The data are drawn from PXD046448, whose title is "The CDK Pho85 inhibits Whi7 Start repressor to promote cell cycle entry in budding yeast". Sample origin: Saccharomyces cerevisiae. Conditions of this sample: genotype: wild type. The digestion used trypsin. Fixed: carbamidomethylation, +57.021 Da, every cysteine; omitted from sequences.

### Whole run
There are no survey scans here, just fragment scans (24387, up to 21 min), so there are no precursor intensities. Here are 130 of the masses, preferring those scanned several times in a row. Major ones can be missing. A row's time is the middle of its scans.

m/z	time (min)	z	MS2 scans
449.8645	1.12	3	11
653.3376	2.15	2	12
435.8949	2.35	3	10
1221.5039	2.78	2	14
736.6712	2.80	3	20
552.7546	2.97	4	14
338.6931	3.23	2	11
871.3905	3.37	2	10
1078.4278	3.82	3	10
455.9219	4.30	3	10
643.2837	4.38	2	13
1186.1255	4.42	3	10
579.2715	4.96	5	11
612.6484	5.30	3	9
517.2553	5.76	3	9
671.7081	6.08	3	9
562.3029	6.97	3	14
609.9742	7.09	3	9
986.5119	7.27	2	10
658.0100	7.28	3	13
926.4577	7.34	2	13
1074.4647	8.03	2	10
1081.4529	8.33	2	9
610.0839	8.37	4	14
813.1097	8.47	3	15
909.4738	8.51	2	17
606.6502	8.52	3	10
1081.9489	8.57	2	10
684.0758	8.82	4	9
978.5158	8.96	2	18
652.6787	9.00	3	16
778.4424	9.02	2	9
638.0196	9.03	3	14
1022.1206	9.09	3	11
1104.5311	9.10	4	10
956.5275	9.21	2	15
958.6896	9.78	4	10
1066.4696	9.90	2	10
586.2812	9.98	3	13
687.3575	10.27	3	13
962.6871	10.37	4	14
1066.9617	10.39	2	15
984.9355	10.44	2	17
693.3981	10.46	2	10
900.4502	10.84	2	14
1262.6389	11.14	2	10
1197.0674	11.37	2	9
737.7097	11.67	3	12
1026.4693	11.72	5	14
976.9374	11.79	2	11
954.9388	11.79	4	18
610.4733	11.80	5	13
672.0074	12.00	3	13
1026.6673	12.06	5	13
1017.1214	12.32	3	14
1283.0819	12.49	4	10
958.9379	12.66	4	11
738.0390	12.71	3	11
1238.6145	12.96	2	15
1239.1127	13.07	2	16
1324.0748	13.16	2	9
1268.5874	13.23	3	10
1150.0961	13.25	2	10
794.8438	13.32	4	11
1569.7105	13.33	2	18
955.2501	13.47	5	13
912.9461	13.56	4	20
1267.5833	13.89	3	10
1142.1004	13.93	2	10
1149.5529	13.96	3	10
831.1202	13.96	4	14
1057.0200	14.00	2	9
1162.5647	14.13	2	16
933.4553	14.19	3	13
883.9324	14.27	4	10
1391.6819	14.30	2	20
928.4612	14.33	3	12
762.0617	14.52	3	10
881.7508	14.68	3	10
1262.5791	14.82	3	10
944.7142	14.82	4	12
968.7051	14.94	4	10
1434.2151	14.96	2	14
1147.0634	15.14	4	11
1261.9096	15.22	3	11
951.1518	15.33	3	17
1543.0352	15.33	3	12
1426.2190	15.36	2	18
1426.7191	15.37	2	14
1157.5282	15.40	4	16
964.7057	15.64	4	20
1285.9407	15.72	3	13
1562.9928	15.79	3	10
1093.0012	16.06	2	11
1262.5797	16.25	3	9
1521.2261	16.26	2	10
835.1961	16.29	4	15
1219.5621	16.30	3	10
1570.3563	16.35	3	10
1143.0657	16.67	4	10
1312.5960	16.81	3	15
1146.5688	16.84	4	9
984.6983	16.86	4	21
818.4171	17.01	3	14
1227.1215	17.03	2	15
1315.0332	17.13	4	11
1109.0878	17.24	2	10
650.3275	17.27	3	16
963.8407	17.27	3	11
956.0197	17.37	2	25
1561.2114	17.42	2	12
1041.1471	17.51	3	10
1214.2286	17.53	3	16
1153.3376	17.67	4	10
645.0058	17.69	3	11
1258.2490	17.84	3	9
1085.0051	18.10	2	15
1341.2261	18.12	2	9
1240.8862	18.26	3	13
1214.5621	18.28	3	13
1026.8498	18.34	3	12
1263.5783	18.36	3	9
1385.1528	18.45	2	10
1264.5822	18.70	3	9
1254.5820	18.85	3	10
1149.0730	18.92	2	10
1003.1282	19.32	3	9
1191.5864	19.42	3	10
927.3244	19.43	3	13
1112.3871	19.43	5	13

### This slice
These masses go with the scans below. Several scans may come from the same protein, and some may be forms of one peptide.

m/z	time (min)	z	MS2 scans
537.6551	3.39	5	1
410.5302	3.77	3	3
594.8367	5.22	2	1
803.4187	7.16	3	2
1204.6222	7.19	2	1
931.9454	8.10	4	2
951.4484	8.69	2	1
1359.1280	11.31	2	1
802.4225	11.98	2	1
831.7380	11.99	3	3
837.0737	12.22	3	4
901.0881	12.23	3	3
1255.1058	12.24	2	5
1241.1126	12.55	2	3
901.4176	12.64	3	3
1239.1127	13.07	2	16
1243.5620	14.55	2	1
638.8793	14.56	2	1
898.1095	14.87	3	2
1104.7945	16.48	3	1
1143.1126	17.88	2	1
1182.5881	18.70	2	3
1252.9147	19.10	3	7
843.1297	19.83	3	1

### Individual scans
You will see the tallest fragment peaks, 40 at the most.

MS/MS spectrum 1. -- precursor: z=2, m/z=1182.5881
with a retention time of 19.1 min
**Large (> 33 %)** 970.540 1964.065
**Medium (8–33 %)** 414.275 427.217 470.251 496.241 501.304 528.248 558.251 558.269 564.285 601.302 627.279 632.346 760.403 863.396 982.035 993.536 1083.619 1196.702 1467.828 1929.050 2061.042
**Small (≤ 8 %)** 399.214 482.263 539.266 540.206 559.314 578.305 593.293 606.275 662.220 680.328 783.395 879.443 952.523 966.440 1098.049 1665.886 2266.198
Peak identities: 970.540 (y9) | 982.035 (y19-H3PO4²⁺) | 501.304 (y5) | 760.403 (y7) | 632.346 (y6) | 2061.042 (y19) | 414.275 (y4) | 1196.702 (y11) | 1083.619 (y10) | 427.217 (internal-PSLE) | 1467.828 (y14) | 601.302 (b6) | 952.523 (y9-H2O) | 1665.886 (y16-H3PO4)
Best hit: TAMPSLES[Phospho]PSSLLPIQMSPLGK (prob. 0.90)
Protein: Regulatory protein SWI4 (SWI4, P25302)

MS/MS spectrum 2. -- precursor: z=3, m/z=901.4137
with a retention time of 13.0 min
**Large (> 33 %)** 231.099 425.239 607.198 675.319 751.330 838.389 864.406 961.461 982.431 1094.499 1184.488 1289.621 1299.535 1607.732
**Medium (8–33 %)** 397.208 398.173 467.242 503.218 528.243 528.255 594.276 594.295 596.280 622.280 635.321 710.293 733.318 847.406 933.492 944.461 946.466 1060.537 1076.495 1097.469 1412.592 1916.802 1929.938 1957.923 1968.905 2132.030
Peak identities: 1094.499 (b9) | 982.431 (y8) | 675.319 (y5) | 1184.488 (y10) | 864.406 (b7) | 1299.535 (y11) | 838.389 (y6) | 231.099 (b2) | 425.239 (internal-PVLD) | 1097.469 (y9) | 1412.592 (y12) | 397.208 (y3) | 596.280 (b10²⁺) | 622.280 (b5) | 528.243 (y4) | 398.173 (internal-SYF) | 594.276 (a5) | 1076.495 (b9-H2O)
Best hit: TELN[Deamidated]YKNTEPVLDSDGSYFMYSK (prob. 0.55); else TELNYKN[Deamidated]TEPVLDSDGSYFMYSK (prob. 0.40)
Positional isomers that this scan does not fully resolve.

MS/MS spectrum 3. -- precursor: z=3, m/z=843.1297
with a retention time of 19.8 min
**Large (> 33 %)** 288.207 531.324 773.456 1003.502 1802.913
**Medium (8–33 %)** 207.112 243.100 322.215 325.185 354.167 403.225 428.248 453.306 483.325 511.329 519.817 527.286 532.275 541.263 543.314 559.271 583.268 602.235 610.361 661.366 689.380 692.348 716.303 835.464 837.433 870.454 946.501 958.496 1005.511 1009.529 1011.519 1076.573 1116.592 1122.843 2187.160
Peak identities: 773.456 (y6) | 288.207 (y2) | 1003.502 (y8) | 1802.913 (y15) | 531.324 (y4) | 958.496 (y16²⁺) | 837.433 (y14²⁺) | 2187.160 (y19) | 403.225 (y3) | 870.454 (y7-H2O) | 511.329 (b5) | 1116.592 (y9)
Best hit: NLIGITIENIDSKLDDIEKDLR (prob. 0.99)
Protein: Regulatory protein SWI4 (SWI4, P25302)

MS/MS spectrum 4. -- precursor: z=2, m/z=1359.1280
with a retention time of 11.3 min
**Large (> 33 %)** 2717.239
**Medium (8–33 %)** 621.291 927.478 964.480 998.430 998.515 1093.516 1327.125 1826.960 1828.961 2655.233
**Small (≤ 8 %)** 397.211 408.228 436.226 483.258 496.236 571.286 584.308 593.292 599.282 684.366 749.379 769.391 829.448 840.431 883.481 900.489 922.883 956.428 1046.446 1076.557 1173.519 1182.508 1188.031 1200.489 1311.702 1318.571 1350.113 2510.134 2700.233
Peak identities: 2717.239 (precursor) | 1093.516 (b9) | 621.291 (b5) | 1327.125 (precursor-CH4SO²⁺) | 998.430 (y8) | 964.480 (b8) | 593.292 (a5) | 1350.113 (precursor-H2O²⁺) | 397.211 (y3) | 1200.489 (y10) | 749.379 (b6)
Best hit: TELNYKNTEPVLDSDGSYFM[Oxidation]YSK (prob. 0.90)

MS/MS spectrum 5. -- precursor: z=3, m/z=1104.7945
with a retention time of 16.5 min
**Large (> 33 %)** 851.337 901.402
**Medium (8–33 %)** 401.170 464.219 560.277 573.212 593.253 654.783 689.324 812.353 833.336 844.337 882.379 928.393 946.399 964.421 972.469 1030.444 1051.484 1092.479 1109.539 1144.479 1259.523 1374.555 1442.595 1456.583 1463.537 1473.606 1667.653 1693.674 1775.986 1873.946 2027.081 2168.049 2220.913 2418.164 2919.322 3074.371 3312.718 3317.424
Peak identities: 901.402 (y8) | 851.337 (b7) | 560.277 (y5) | 1456.583 (y13-NH3) | 1144.479 (y10) | 689.324 (y6) | 1473.606 (y13) | 1374.555 (y12) | 593.253 (b5) | 833.336 (b7-H2O) | 964.421 (b8) | 946.399 (b8-H2O) | 464.219 (b4) | 1259.523 (y11) | 1030.444 (y9) | 401.170 (internal-EDGV) | 928.393 (y17-H2O²⁺)
Best hit: TTNFEEEIENTMEDGVVDDNEPDEEANRA (prob. 0.90)
Protein: Transcriptional regulatory protein RXT2 (RXT2, P38255)

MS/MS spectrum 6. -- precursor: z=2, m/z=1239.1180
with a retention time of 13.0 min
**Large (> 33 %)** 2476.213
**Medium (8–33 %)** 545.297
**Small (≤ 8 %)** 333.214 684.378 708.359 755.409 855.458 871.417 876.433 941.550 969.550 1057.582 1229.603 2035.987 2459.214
Peak identities: 545.297 (y5) | 708.359 (y6) | 333.214 (y3) | 871.417 (y7) | 684.378 (b5) | 876.433 (b16-H2O²⁺) | 755.409 (b6)
Best hit: RLEWVASISGGVSYTYYPDSVK (prob. 0.90)

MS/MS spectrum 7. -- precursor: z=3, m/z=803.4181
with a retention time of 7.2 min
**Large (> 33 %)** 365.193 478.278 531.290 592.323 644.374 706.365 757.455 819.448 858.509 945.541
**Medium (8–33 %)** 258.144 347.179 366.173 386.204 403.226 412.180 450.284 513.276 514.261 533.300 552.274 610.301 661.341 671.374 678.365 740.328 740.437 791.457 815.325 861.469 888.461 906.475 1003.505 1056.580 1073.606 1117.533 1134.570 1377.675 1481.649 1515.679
Peak identities: 706.365 (b6) | 644.374 (y5) | 819.448 (b7) | 478.278 (b4) | 945.541 (y8) | 531.290 (y4) | 858.509 (y7) | 592.323 (b5) | 365.193 (b3) | 757.455 (y6) | 513.276 (y4-H2O) | 514.261 (y4-NH3) | 1073.606 (y9) | 791.457 (a7) | 888.461 (b8-H2O) | 386.204 (y3-NH3) | 450.284 (a4) | 258.144 (y2-NH3) | 906.475 (b8) | 678.365 (a6) | 347.179 (b3-H2O) | 1117.533 (b10-NH3) | 403.226 (y3) | 1056.580 (y9-NH3) | 1134.570 (b10) | 740.437 (y6-NH3) | 1003.505 (b18²⁺)
Best hit: HNLINNISNNSNQSTIIQQQK (prob. 0.99)
Protein: Regulatory protein SWI4 (SWI4, P25302)

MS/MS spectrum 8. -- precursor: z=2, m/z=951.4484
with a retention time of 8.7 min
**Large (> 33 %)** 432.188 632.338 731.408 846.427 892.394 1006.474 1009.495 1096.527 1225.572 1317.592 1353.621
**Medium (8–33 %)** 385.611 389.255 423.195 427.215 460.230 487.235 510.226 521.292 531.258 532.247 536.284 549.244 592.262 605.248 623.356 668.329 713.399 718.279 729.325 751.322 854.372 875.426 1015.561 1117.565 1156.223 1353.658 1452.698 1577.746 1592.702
Peak identities: 731.408 (y6) | 1353.621 (y11) | 1225.572 (y10) | 1096.527 (y9) | 632.338 (y5) | 846.427 (y7) | 432.188 (b4-H2O) | 1009.495 (y8) | 1452.698 (y12) | 389.255 (y3) | 531.258 (b5-H2O) | 713.399 (y6-H2O) | 532.247 (b5-NH3)
Best hit: FSNTVQESYDVNETLR (prob. 0.99)
Protein: Regulatory protein SWI4 (SWI4, P25302)

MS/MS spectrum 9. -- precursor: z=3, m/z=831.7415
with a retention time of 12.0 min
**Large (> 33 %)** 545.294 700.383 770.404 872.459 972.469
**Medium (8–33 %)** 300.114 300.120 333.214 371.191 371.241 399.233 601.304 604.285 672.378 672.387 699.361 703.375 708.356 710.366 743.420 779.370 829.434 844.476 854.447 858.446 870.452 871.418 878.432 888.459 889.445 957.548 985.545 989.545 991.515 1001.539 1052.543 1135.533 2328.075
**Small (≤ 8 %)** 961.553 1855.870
Peak identities: 545.294 (y5) | 700.383 (b5) | 972.469 (y8) | 708.356 (y6) | 871.418 (y7) | 399.233 (b3) | 601.304 (b4) | 333.214 (y3) | 858.446 (b7) | 300.120 (internal-PDS) | 672.387 (a5) | 371.241 (a3) | 1135.533 (y9)
Best hit: RLEW[Oxidation]VASISGGVSYTYYPDSVK (prob. 0.40)

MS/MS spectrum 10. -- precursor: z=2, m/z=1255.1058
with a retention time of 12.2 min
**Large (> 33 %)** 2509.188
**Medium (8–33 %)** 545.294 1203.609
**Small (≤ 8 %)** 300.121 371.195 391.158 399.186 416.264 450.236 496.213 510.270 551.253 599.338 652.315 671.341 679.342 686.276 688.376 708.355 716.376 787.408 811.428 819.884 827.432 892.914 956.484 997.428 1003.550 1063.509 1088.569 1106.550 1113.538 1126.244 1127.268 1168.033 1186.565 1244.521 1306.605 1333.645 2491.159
Peak identities: 545.294 (y5) | 708.355 (y6) | 787.408 (b6) | 688.376 (a5) | 892.914 (b16-NH3²⁺) | 716.376 (b5) | 652.315 (y11-H2O²⁺) | 679.342 (b13-NH3²⁺)
Best hit: RLEW[Dioxidation]VASISGGVSYTYYPDSVK (prob. 0.35)

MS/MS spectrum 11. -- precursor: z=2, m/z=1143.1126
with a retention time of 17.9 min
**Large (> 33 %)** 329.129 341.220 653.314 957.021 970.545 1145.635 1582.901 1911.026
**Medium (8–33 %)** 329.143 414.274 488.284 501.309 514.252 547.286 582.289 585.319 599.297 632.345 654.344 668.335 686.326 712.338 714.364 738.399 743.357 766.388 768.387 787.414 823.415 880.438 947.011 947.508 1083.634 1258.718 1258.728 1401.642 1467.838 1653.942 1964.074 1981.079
Peak identities: 970.545 (y9) | 632.345 (y6) | 514.252 (internal-PSLES) | 501.309 (y5) | 1964.074 (y19-NH3) | 1083.634 (y10) | 1981.079 (y19) | 414.274 (y4) | 712.338 (b7-H2O) | 1467.838 (y14)
Best hit: TAMPSLESPSSLLPIQMSPLGK via the M+1 peak (prob. 0.90)
Protein: Regulatory protein SWI4 (SWI4, P25302)

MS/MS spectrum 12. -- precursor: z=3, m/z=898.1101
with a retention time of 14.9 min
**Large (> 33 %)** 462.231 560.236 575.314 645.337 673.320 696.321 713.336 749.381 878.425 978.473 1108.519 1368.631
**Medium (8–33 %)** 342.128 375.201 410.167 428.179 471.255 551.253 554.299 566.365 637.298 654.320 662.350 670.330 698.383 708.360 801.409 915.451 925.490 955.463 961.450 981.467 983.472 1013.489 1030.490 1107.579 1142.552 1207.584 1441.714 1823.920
Peak identities: 462.231 (y4) | 749.381 (y7) | 1108.519 (y10) | 1368.631 (b12-H2O) | 673.320 (b6) | 575.314 (y5) | 878.425 (y8) | 560.236 (b5) | 1207.584 (y11) | 662.350 (y6) | 915.451 (b8) | 961.450 (y9-H2O) | 375.201 (y3) | 471.255 (internal-KNLD) | 801.409 (b7)
Best hit: IMGEEIKNLDNEVVETESSISNNK (prob. 0.99)
Protein: Regulatory protein SWI4 (SWI4, P25302)

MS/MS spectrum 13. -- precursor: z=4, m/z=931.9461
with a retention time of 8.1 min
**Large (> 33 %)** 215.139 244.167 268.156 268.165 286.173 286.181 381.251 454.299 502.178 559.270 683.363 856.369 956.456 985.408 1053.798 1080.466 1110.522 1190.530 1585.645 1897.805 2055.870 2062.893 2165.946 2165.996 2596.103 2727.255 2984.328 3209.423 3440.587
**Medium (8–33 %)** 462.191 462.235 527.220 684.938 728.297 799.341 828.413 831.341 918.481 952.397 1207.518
Peak identities: 244.167 (y2) | 3209.423 (y28-H2O) | 268.165 (b3-H2O) | 502.178 (internal-QDEE) | 2165.996 (y19) | 286.173 (b3) | 454.299 (y4) | 381.251 (b4-H2O) | 2984.328 (y26) | 956.456 (y8) | 828.413 (b15-H2O²⁺)
Best hit: LATIVQDEESKVDMNTNSSSHPEKQEDEEPIPK (prob. 0.60)
Protein: Regulatory protein SWI4 (SWI4, P25302), if the peptide is right

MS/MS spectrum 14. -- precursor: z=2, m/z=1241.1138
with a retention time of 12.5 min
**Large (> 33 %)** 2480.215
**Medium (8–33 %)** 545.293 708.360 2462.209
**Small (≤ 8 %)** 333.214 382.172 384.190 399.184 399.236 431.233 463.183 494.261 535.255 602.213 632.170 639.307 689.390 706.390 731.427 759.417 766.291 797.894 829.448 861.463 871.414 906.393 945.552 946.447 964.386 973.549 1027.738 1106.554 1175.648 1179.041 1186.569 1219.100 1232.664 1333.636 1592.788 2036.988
Peak identities: 545.293 (y5) | 708.360 (y6) | 333.214 (y3) | 759.417 (b6) | 731.427 (a6) | 463.183 (internal-YPDS) | 871.414 (y7) | 399.236 (b3)
Best hit: RLEW[Trp->Kynurenin]VASISGGVSYTYYPDSVK (prob. 0.40)

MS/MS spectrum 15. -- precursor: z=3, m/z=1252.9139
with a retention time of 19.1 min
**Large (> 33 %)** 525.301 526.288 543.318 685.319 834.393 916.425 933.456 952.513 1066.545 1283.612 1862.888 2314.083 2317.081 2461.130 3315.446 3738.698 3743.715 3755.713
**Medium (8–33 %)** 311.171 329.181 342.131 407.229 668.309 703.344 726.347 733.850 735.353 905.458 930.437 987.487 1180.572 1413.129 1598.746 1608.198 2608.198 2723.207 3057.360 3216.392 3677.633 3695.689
Peak identities: nothing assigned
Best hit: no confident match

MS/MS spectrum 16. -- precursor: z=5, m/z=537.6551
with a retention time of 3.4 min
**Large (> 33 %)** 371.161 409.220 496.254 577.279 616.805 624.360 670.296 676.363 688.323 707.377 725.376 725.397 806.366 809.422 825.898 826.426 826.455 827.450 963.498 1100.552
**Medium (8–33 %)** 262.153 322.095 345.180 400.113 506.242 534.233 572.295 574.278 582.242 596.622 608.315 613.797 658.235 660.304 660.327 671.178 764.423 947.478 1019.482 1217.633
Peak identities: 707.377 (y6-H2O) | 963.498 (y8) | 725.397 (y6) | 1100.552 (y9) | 496.254 (y4) | 809.422 (y7-NH3) | 826.455 (y7) | 409.220 (y3) | 825.898 (y14²⁺) | 596.622 (y15³⁺) | 262.153 (y2) | 582.242 (b10²⁺)
Best hit: NSYSCSVVHEGLHNHHTTKSFSR (prob. 0.90)

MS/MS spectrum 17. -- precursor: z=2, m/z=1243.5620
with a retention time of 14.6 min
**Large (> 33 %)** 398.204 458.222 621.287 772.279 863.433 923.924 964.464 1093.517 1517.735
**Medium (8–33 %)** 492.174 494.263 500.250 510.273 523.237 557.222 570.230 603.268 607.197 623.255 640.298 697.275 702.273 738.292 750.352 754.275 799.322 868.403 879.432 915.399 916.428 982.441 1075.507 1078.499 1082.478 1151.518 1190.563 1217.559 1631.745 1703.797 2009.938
Against scan 4, this peptide measures about 231.13 Da lighter. The peaks in common include that scan's b5, b8 and b9.
Peak identities: 1093.517 (b9) | 621.287 (b5) | 1517.735 (b13) | 964.464 (b8) | 863.433 (b7) | 458.222 (b4) | 923.924 (b17-NH3²⁺) | 1078.499 (b19-H2O²⁺) | 1075.507 (b9-H2O) | 603.268 (b5-H2O) | 623.255 (y4) | 1190.563 (b10)
Best hit: TELNYKNTEPVLDSDGSYFMY (prob. 0.90)

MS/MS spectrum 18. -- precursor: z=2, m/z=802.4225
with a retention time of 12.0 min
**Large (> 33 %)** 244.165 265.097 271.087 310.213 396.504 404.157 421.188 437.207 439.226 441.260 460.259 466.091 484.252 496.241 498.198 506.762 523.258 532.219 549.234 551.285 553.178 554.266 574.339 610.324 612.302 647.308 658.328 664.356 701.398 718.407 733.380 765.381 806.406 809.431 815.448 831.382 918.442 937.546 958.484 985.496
Peak identities: 733.380 (y6) | 421.188 (y3) | 918.442 (y8) | 532.219 (y4-NH3) | 441.260 (b4-H2O) | 404.157 (y3-NH3) | 549.234 (y4)
Best hit: MLITLNANALQCNK (prob. 0.90)
Protein: Regulatory protein SWI4 (SWI4, P25302)

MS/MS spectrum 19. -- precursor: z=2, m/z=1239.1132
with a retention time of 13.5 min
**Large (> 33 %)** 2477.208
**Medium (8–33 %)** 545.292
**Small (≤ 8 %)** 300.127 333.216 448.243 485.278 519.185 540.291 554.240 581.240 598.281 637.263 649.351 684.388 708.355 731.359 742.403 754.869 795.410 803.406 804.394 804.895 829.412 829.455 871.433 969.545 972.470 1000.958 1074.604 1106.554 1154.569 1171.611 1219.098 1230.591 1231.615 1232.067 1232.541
Same precursor as scan 6 and at about the same time. Shared peaks include scan 6's b5, y3, y5, y6 and y7.
Peak identities: 545.292 (y5) | 708.355 (y6) | 684.388 (b5) | 333.216 (y3) | 871.433 (y7) | 448.243 (y4) | 795.410 (b15-NH3²⁺) | 1230.591 (precursor-NH3²⁺) | 972.470 (y8)
Best hit: RLEWVASISGGVSYTYYPDSVK (prob. 0.90)

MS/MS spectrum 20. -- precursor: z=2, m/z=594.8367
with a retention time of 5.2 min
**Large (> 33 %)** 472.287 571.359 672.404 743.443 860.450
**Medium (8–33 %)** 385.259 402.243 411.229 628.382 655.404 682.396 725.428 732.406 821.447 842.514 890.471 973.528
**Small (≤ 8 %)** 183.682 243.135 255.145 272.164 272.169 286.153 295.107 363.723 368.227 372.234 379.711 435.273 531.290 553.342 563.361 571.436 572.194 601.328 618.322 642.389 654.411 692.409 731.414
Peak identities: 472.287 (y4) | 571.359 (y5) | 725.428 (y7) | 628.382 (y6) | 272.169 (y2) | 255.145 (y2-NH3) | 553.342 (y5-H2O)
Best hit: FMGKPGVLSPR (prob. 0.99)
Protein: Holocytochrome-c synthase (CYC3, P06182)

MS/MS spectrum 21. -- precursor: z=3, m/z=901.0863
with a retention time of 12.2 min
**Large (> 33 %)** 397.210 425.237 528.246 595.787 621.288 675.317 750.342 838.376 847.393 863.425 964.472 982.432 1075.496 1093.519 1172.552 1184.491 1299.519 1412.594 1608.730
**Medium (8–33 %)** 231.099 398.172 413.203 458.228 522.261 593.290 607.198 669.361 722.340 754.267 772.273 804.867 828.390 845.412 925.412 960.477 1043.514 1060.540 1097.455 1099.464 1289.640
Compared with scan 4, the neutral mass is about 16.00 Da lighter. The peaks in common include scan 4's b5, b8, b9 and y3. Moved by the same mass: that scan's y8 to 982.432, y10 to 1184.491.
Peak identities: 1093.519 (b9) | 1075.496 (b9-H2O) | 982.432 (y8) | 675.317 (y5) | 528.246 (y4) | 1299.519 (y11) | 621.288 (b5) | 863.425 (b7) | 1184.491 (y10) | 397.210 (y3) | 964.472 (b8) | 1412.594 (y12) | 595.787 (b10²⁺) | 838.376 (y6) | 1608.730 (y14) | 1172.552 (b10-H2O) | 425.237 (internal-PVLD) | 804.867 (y14²⁺) | 458.228 (b4) | 231.099 (b2) | 1289.640 (b11) | 593.290 (a5) | 398.172 (internal-SYF) | 925.412 (y7) | 1097.455 (y9) | 845.412 (b7-H2O)
Best hit: TELNYKNTEPVLDSDGSYFMYSK (prob. 0.99)

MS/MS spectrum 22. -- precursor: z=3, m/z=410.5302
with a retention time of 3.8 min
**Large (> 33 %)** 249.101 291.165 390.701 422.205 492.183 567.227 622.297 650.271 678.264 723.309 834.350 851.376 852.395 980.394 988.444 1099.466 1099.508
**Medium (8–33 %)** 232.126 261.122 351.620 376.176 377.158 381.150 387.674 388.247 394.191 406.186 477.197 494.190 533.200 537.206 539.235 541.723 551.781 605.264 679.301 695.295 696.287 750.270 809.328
Peak identities: 1099.466 (y9-NH3) | 422.205 (y4) | 622.297 (b5) | 291.165 (y3) | 851.376 (y7) | 834.350 (y7-NH3) | 988.444 (y8) | 723.309 (y6) | 567.227 (internal-HQDW) | 605.264 (b5-NH3) | 381.150 (internal-HQD)
Best hit: IQHQDWMSGK (prob. 0.99)

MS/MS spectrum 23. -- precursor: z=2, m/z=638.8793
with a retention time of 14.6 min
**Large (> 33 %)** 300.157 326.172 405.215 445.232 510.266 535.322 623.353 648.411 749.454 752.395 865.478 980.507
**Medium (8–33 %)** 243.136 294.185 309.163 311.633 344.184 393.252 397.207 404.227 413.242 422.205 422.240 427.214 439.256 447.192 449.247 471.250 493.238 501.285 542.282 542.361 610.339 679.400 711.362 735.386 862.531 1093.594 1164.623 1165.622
Peak identities: 535.322 (y4) | 326.172 (internal-TEL-H2O) | 405.215 (y3-NH3) | 648.411 (y5) | 749.454 (y6) | 445.232 (internal-TELT) | 404.227 (y3-H2O) | 397.207 (b4-H2O) | 294.185 (y2) | 862.531 (y7) | 344.184 (internal-TEL) | 422.240 (y3)
Best hit: LATELTILQFK (prob. 0.99)
Protein: Regulatory protein SWI4 (SWI4, P25302)
Looks chimeric with: LALDLEIATYR [z=2] - 413.242 (b4) | 510.266 (y4) | 623.353 (y5) | 752.395 (y6) | 865.478 (y7) | 980.507 (y8) | 1093.594 (y9) | 1164.623 (y10)

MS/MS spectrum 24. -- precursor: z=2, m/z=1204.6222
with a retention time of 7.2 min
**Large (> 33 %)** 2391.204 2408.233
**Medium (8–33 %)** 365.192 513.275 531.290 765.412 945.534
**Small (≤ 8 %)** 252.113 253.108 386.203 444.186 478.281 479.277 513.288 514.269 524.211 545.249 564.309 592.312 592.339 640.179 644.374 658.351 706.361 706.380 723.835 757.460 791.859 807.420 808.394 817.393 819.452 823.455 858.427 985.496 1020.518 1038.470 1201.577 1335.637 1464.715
The same neutral mass as scan 7, at another charge and at about the same time. The peaks in common include that scan's b4, b5, b6, b7, y4, y5, y6 and y8.
Peak identities: 2408.233 (precursor) | 531.290 (y4) | 513.275 (y4-H2O) | 945.534 (y8) | 365.192 (b3) | 644.374 (y5) | 817.393 (b15-H2O²⁺) | 1335.637 (b12) | 514.269 (y4-NH3) | 819.452 (b7) | 723.835 (b13-NH3²⁺) | 757.460 (y6) | 592.312 (b5) | 478.281 (b4) | 1020.518 (b9) | 252.113 (b2) | 444.186 (internal-NSNQ) | 386.203 (y3-NH3) | 706.361 (b6)
Best hit: HNLINNISNNSNQSTIIQQQK (prob. 0.99)
Protein: Regulatory protein SWI4 (SWI4, P25302)

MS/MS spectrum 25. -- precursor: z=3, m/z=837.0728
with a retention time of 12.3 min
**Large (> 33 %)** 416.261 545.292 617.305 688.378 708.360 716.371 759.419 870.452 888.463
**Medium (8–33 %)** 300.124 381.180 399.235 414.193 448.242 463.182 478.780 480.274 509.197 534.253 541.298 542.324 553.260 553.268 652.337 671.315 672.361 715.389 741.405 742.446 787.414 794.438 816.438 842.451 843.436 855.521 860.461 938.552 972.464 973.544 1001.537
Peak identities: 545.292 (y5) | 617.305 (b4) | 716.371 (b5) | 688.378 (a5) | 759.419 (a6) | 708.360 (y6) | 787.414 (b6) | 972.464 (y8) | 399.235 (b3) | 463.182 (internal-YPDS) | 448.242 (y4)
Best hit: RLEW[Dioxidation]VASISGGVSYTYYPDSVK (prob. 0.40)

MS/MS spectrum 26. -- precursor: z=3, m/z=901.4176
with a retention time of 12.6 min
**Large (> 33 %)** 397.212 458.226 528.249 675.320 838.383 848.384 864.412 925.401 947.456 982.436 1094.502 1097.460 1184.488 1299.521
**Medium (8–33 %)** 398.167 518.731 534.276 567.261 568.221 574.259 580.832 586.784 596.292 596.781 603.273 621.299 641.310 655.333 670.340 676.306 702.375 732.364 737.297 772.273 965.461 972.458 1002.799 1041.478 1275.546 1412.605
Compared with scan 21, this peptide measures about 0.99 Da heavier. Recurring here: scan 21's y4, y5, y6, y8, y9, y10, y11 and y12. Shifted by that mass: scan 21's b7 to 864.412, b8 to 965.461, b9 to 1094.502.
Peak identities: 528.249 (y4) | 1094.502 (b9) | 982.436 (y8) | 1184.488 (y10) | 947.456 (b8-H2O) | 838.383 (y6) | 864.412 (b7) | 397.212 (y3) | 458.226 (b4) | 675.320 (y5) | 1299.521 (y11) | 1097.460 (y9) | 1412.605 (y12) | 965.461 (b8) | 603.273 (b5-H2O) | 732.364 (b6-NH3) | 1041.478 (y18²⁺)
Best hit: TELNYKN[Deamidated]TEPVLDSDGSYFMYSK (prob. 0.60)

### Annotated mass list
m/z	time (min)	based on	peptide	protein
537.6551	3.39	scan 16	NSYSCSVVHEGLHNHHTTKSFSR	-
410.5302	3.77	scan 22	IQHQDWMSGK	-
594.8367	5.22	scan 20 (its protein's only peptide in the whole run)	FMGKPGVLSPR	CYC3 (rests on one peptide)
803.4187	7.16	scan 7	HNLINNISNNSNQSTIIQQQK	SWI4
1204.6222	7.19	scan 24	HNLINNISNNSNQSTIIQQQK	SWI4
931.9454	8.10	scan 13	LATIVQDEESKVDMNTNSSSHPEKQEDEEPIPK (uncertain)	SWI4, if the peptide is right
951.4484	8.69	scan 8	FSNTVQESYDVNETLR	SWI4
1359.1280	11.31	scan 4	TELNYKNTEPVLDSDGSYFM[Oxidation]YSK	-
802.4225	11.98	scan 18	MLITLNANALQCNK	SWI4
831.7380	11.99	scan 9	RLEW[Oxidation]VASISGGVSYTYYPDSVK (only a guess)	-
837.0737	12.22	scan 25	RLEW[Dioxidation]VASISGGVSYTYYPDSVK (only a guess)	-
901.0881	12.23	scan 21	TELNYKNTEPVLDSDGSYFMYSK	-
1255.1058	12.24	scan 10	RLEW[Dioxidation]VASISGGVSYTYYPDSVK (only a guess)	-
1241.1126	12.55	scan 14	RLEW[Trp->Kynurenin]VASISGGVSYTYYPDSVK (only a guess)	-
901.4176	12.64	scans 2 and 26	TELNYKN[Deamidated]TEPVLDSDGSYFMYSK (uncertain)	-
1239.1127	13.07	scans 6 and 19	RLEWVASISGGVSYTYYPDSVK	-
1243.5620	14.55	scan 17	TELNYKNTEPVLDSDGSYFMY	-
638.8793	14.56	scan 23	LATELTILQFK	SWI4
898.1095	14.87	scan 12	IMGEEIKNLDNEVVETESSISNNK	SWI4
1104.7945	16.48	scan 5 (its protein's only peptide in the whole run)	TTNFEEEIENTMEDGVVDDNEPDEEANRA	RXT2 (rests on one peptide)
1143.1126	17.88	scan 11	TAMPSLESPSSLLPIQMSPLGK via the M+1 peak	SWI4
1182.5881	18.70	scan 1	TAMPSLES[Phospho]PSSLLPIQMSPLGK	SWI4
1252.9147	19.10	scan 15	no label	-
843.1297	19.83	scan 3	NLIGITIENIDSKLDDIEKDLR	SWI4

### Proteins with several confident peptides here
- Scans 1, 3, 7, 8, 11, 12, 18, 23 and 24: 7 peptides of Regulatory protein SWI4 (SWI4, P25302). These scans cover residues 245-265, 539-552, 843-864, 886-909, 1017-1043 and 1069-1090 of its 1093 residues. Scan 13 may belong here too.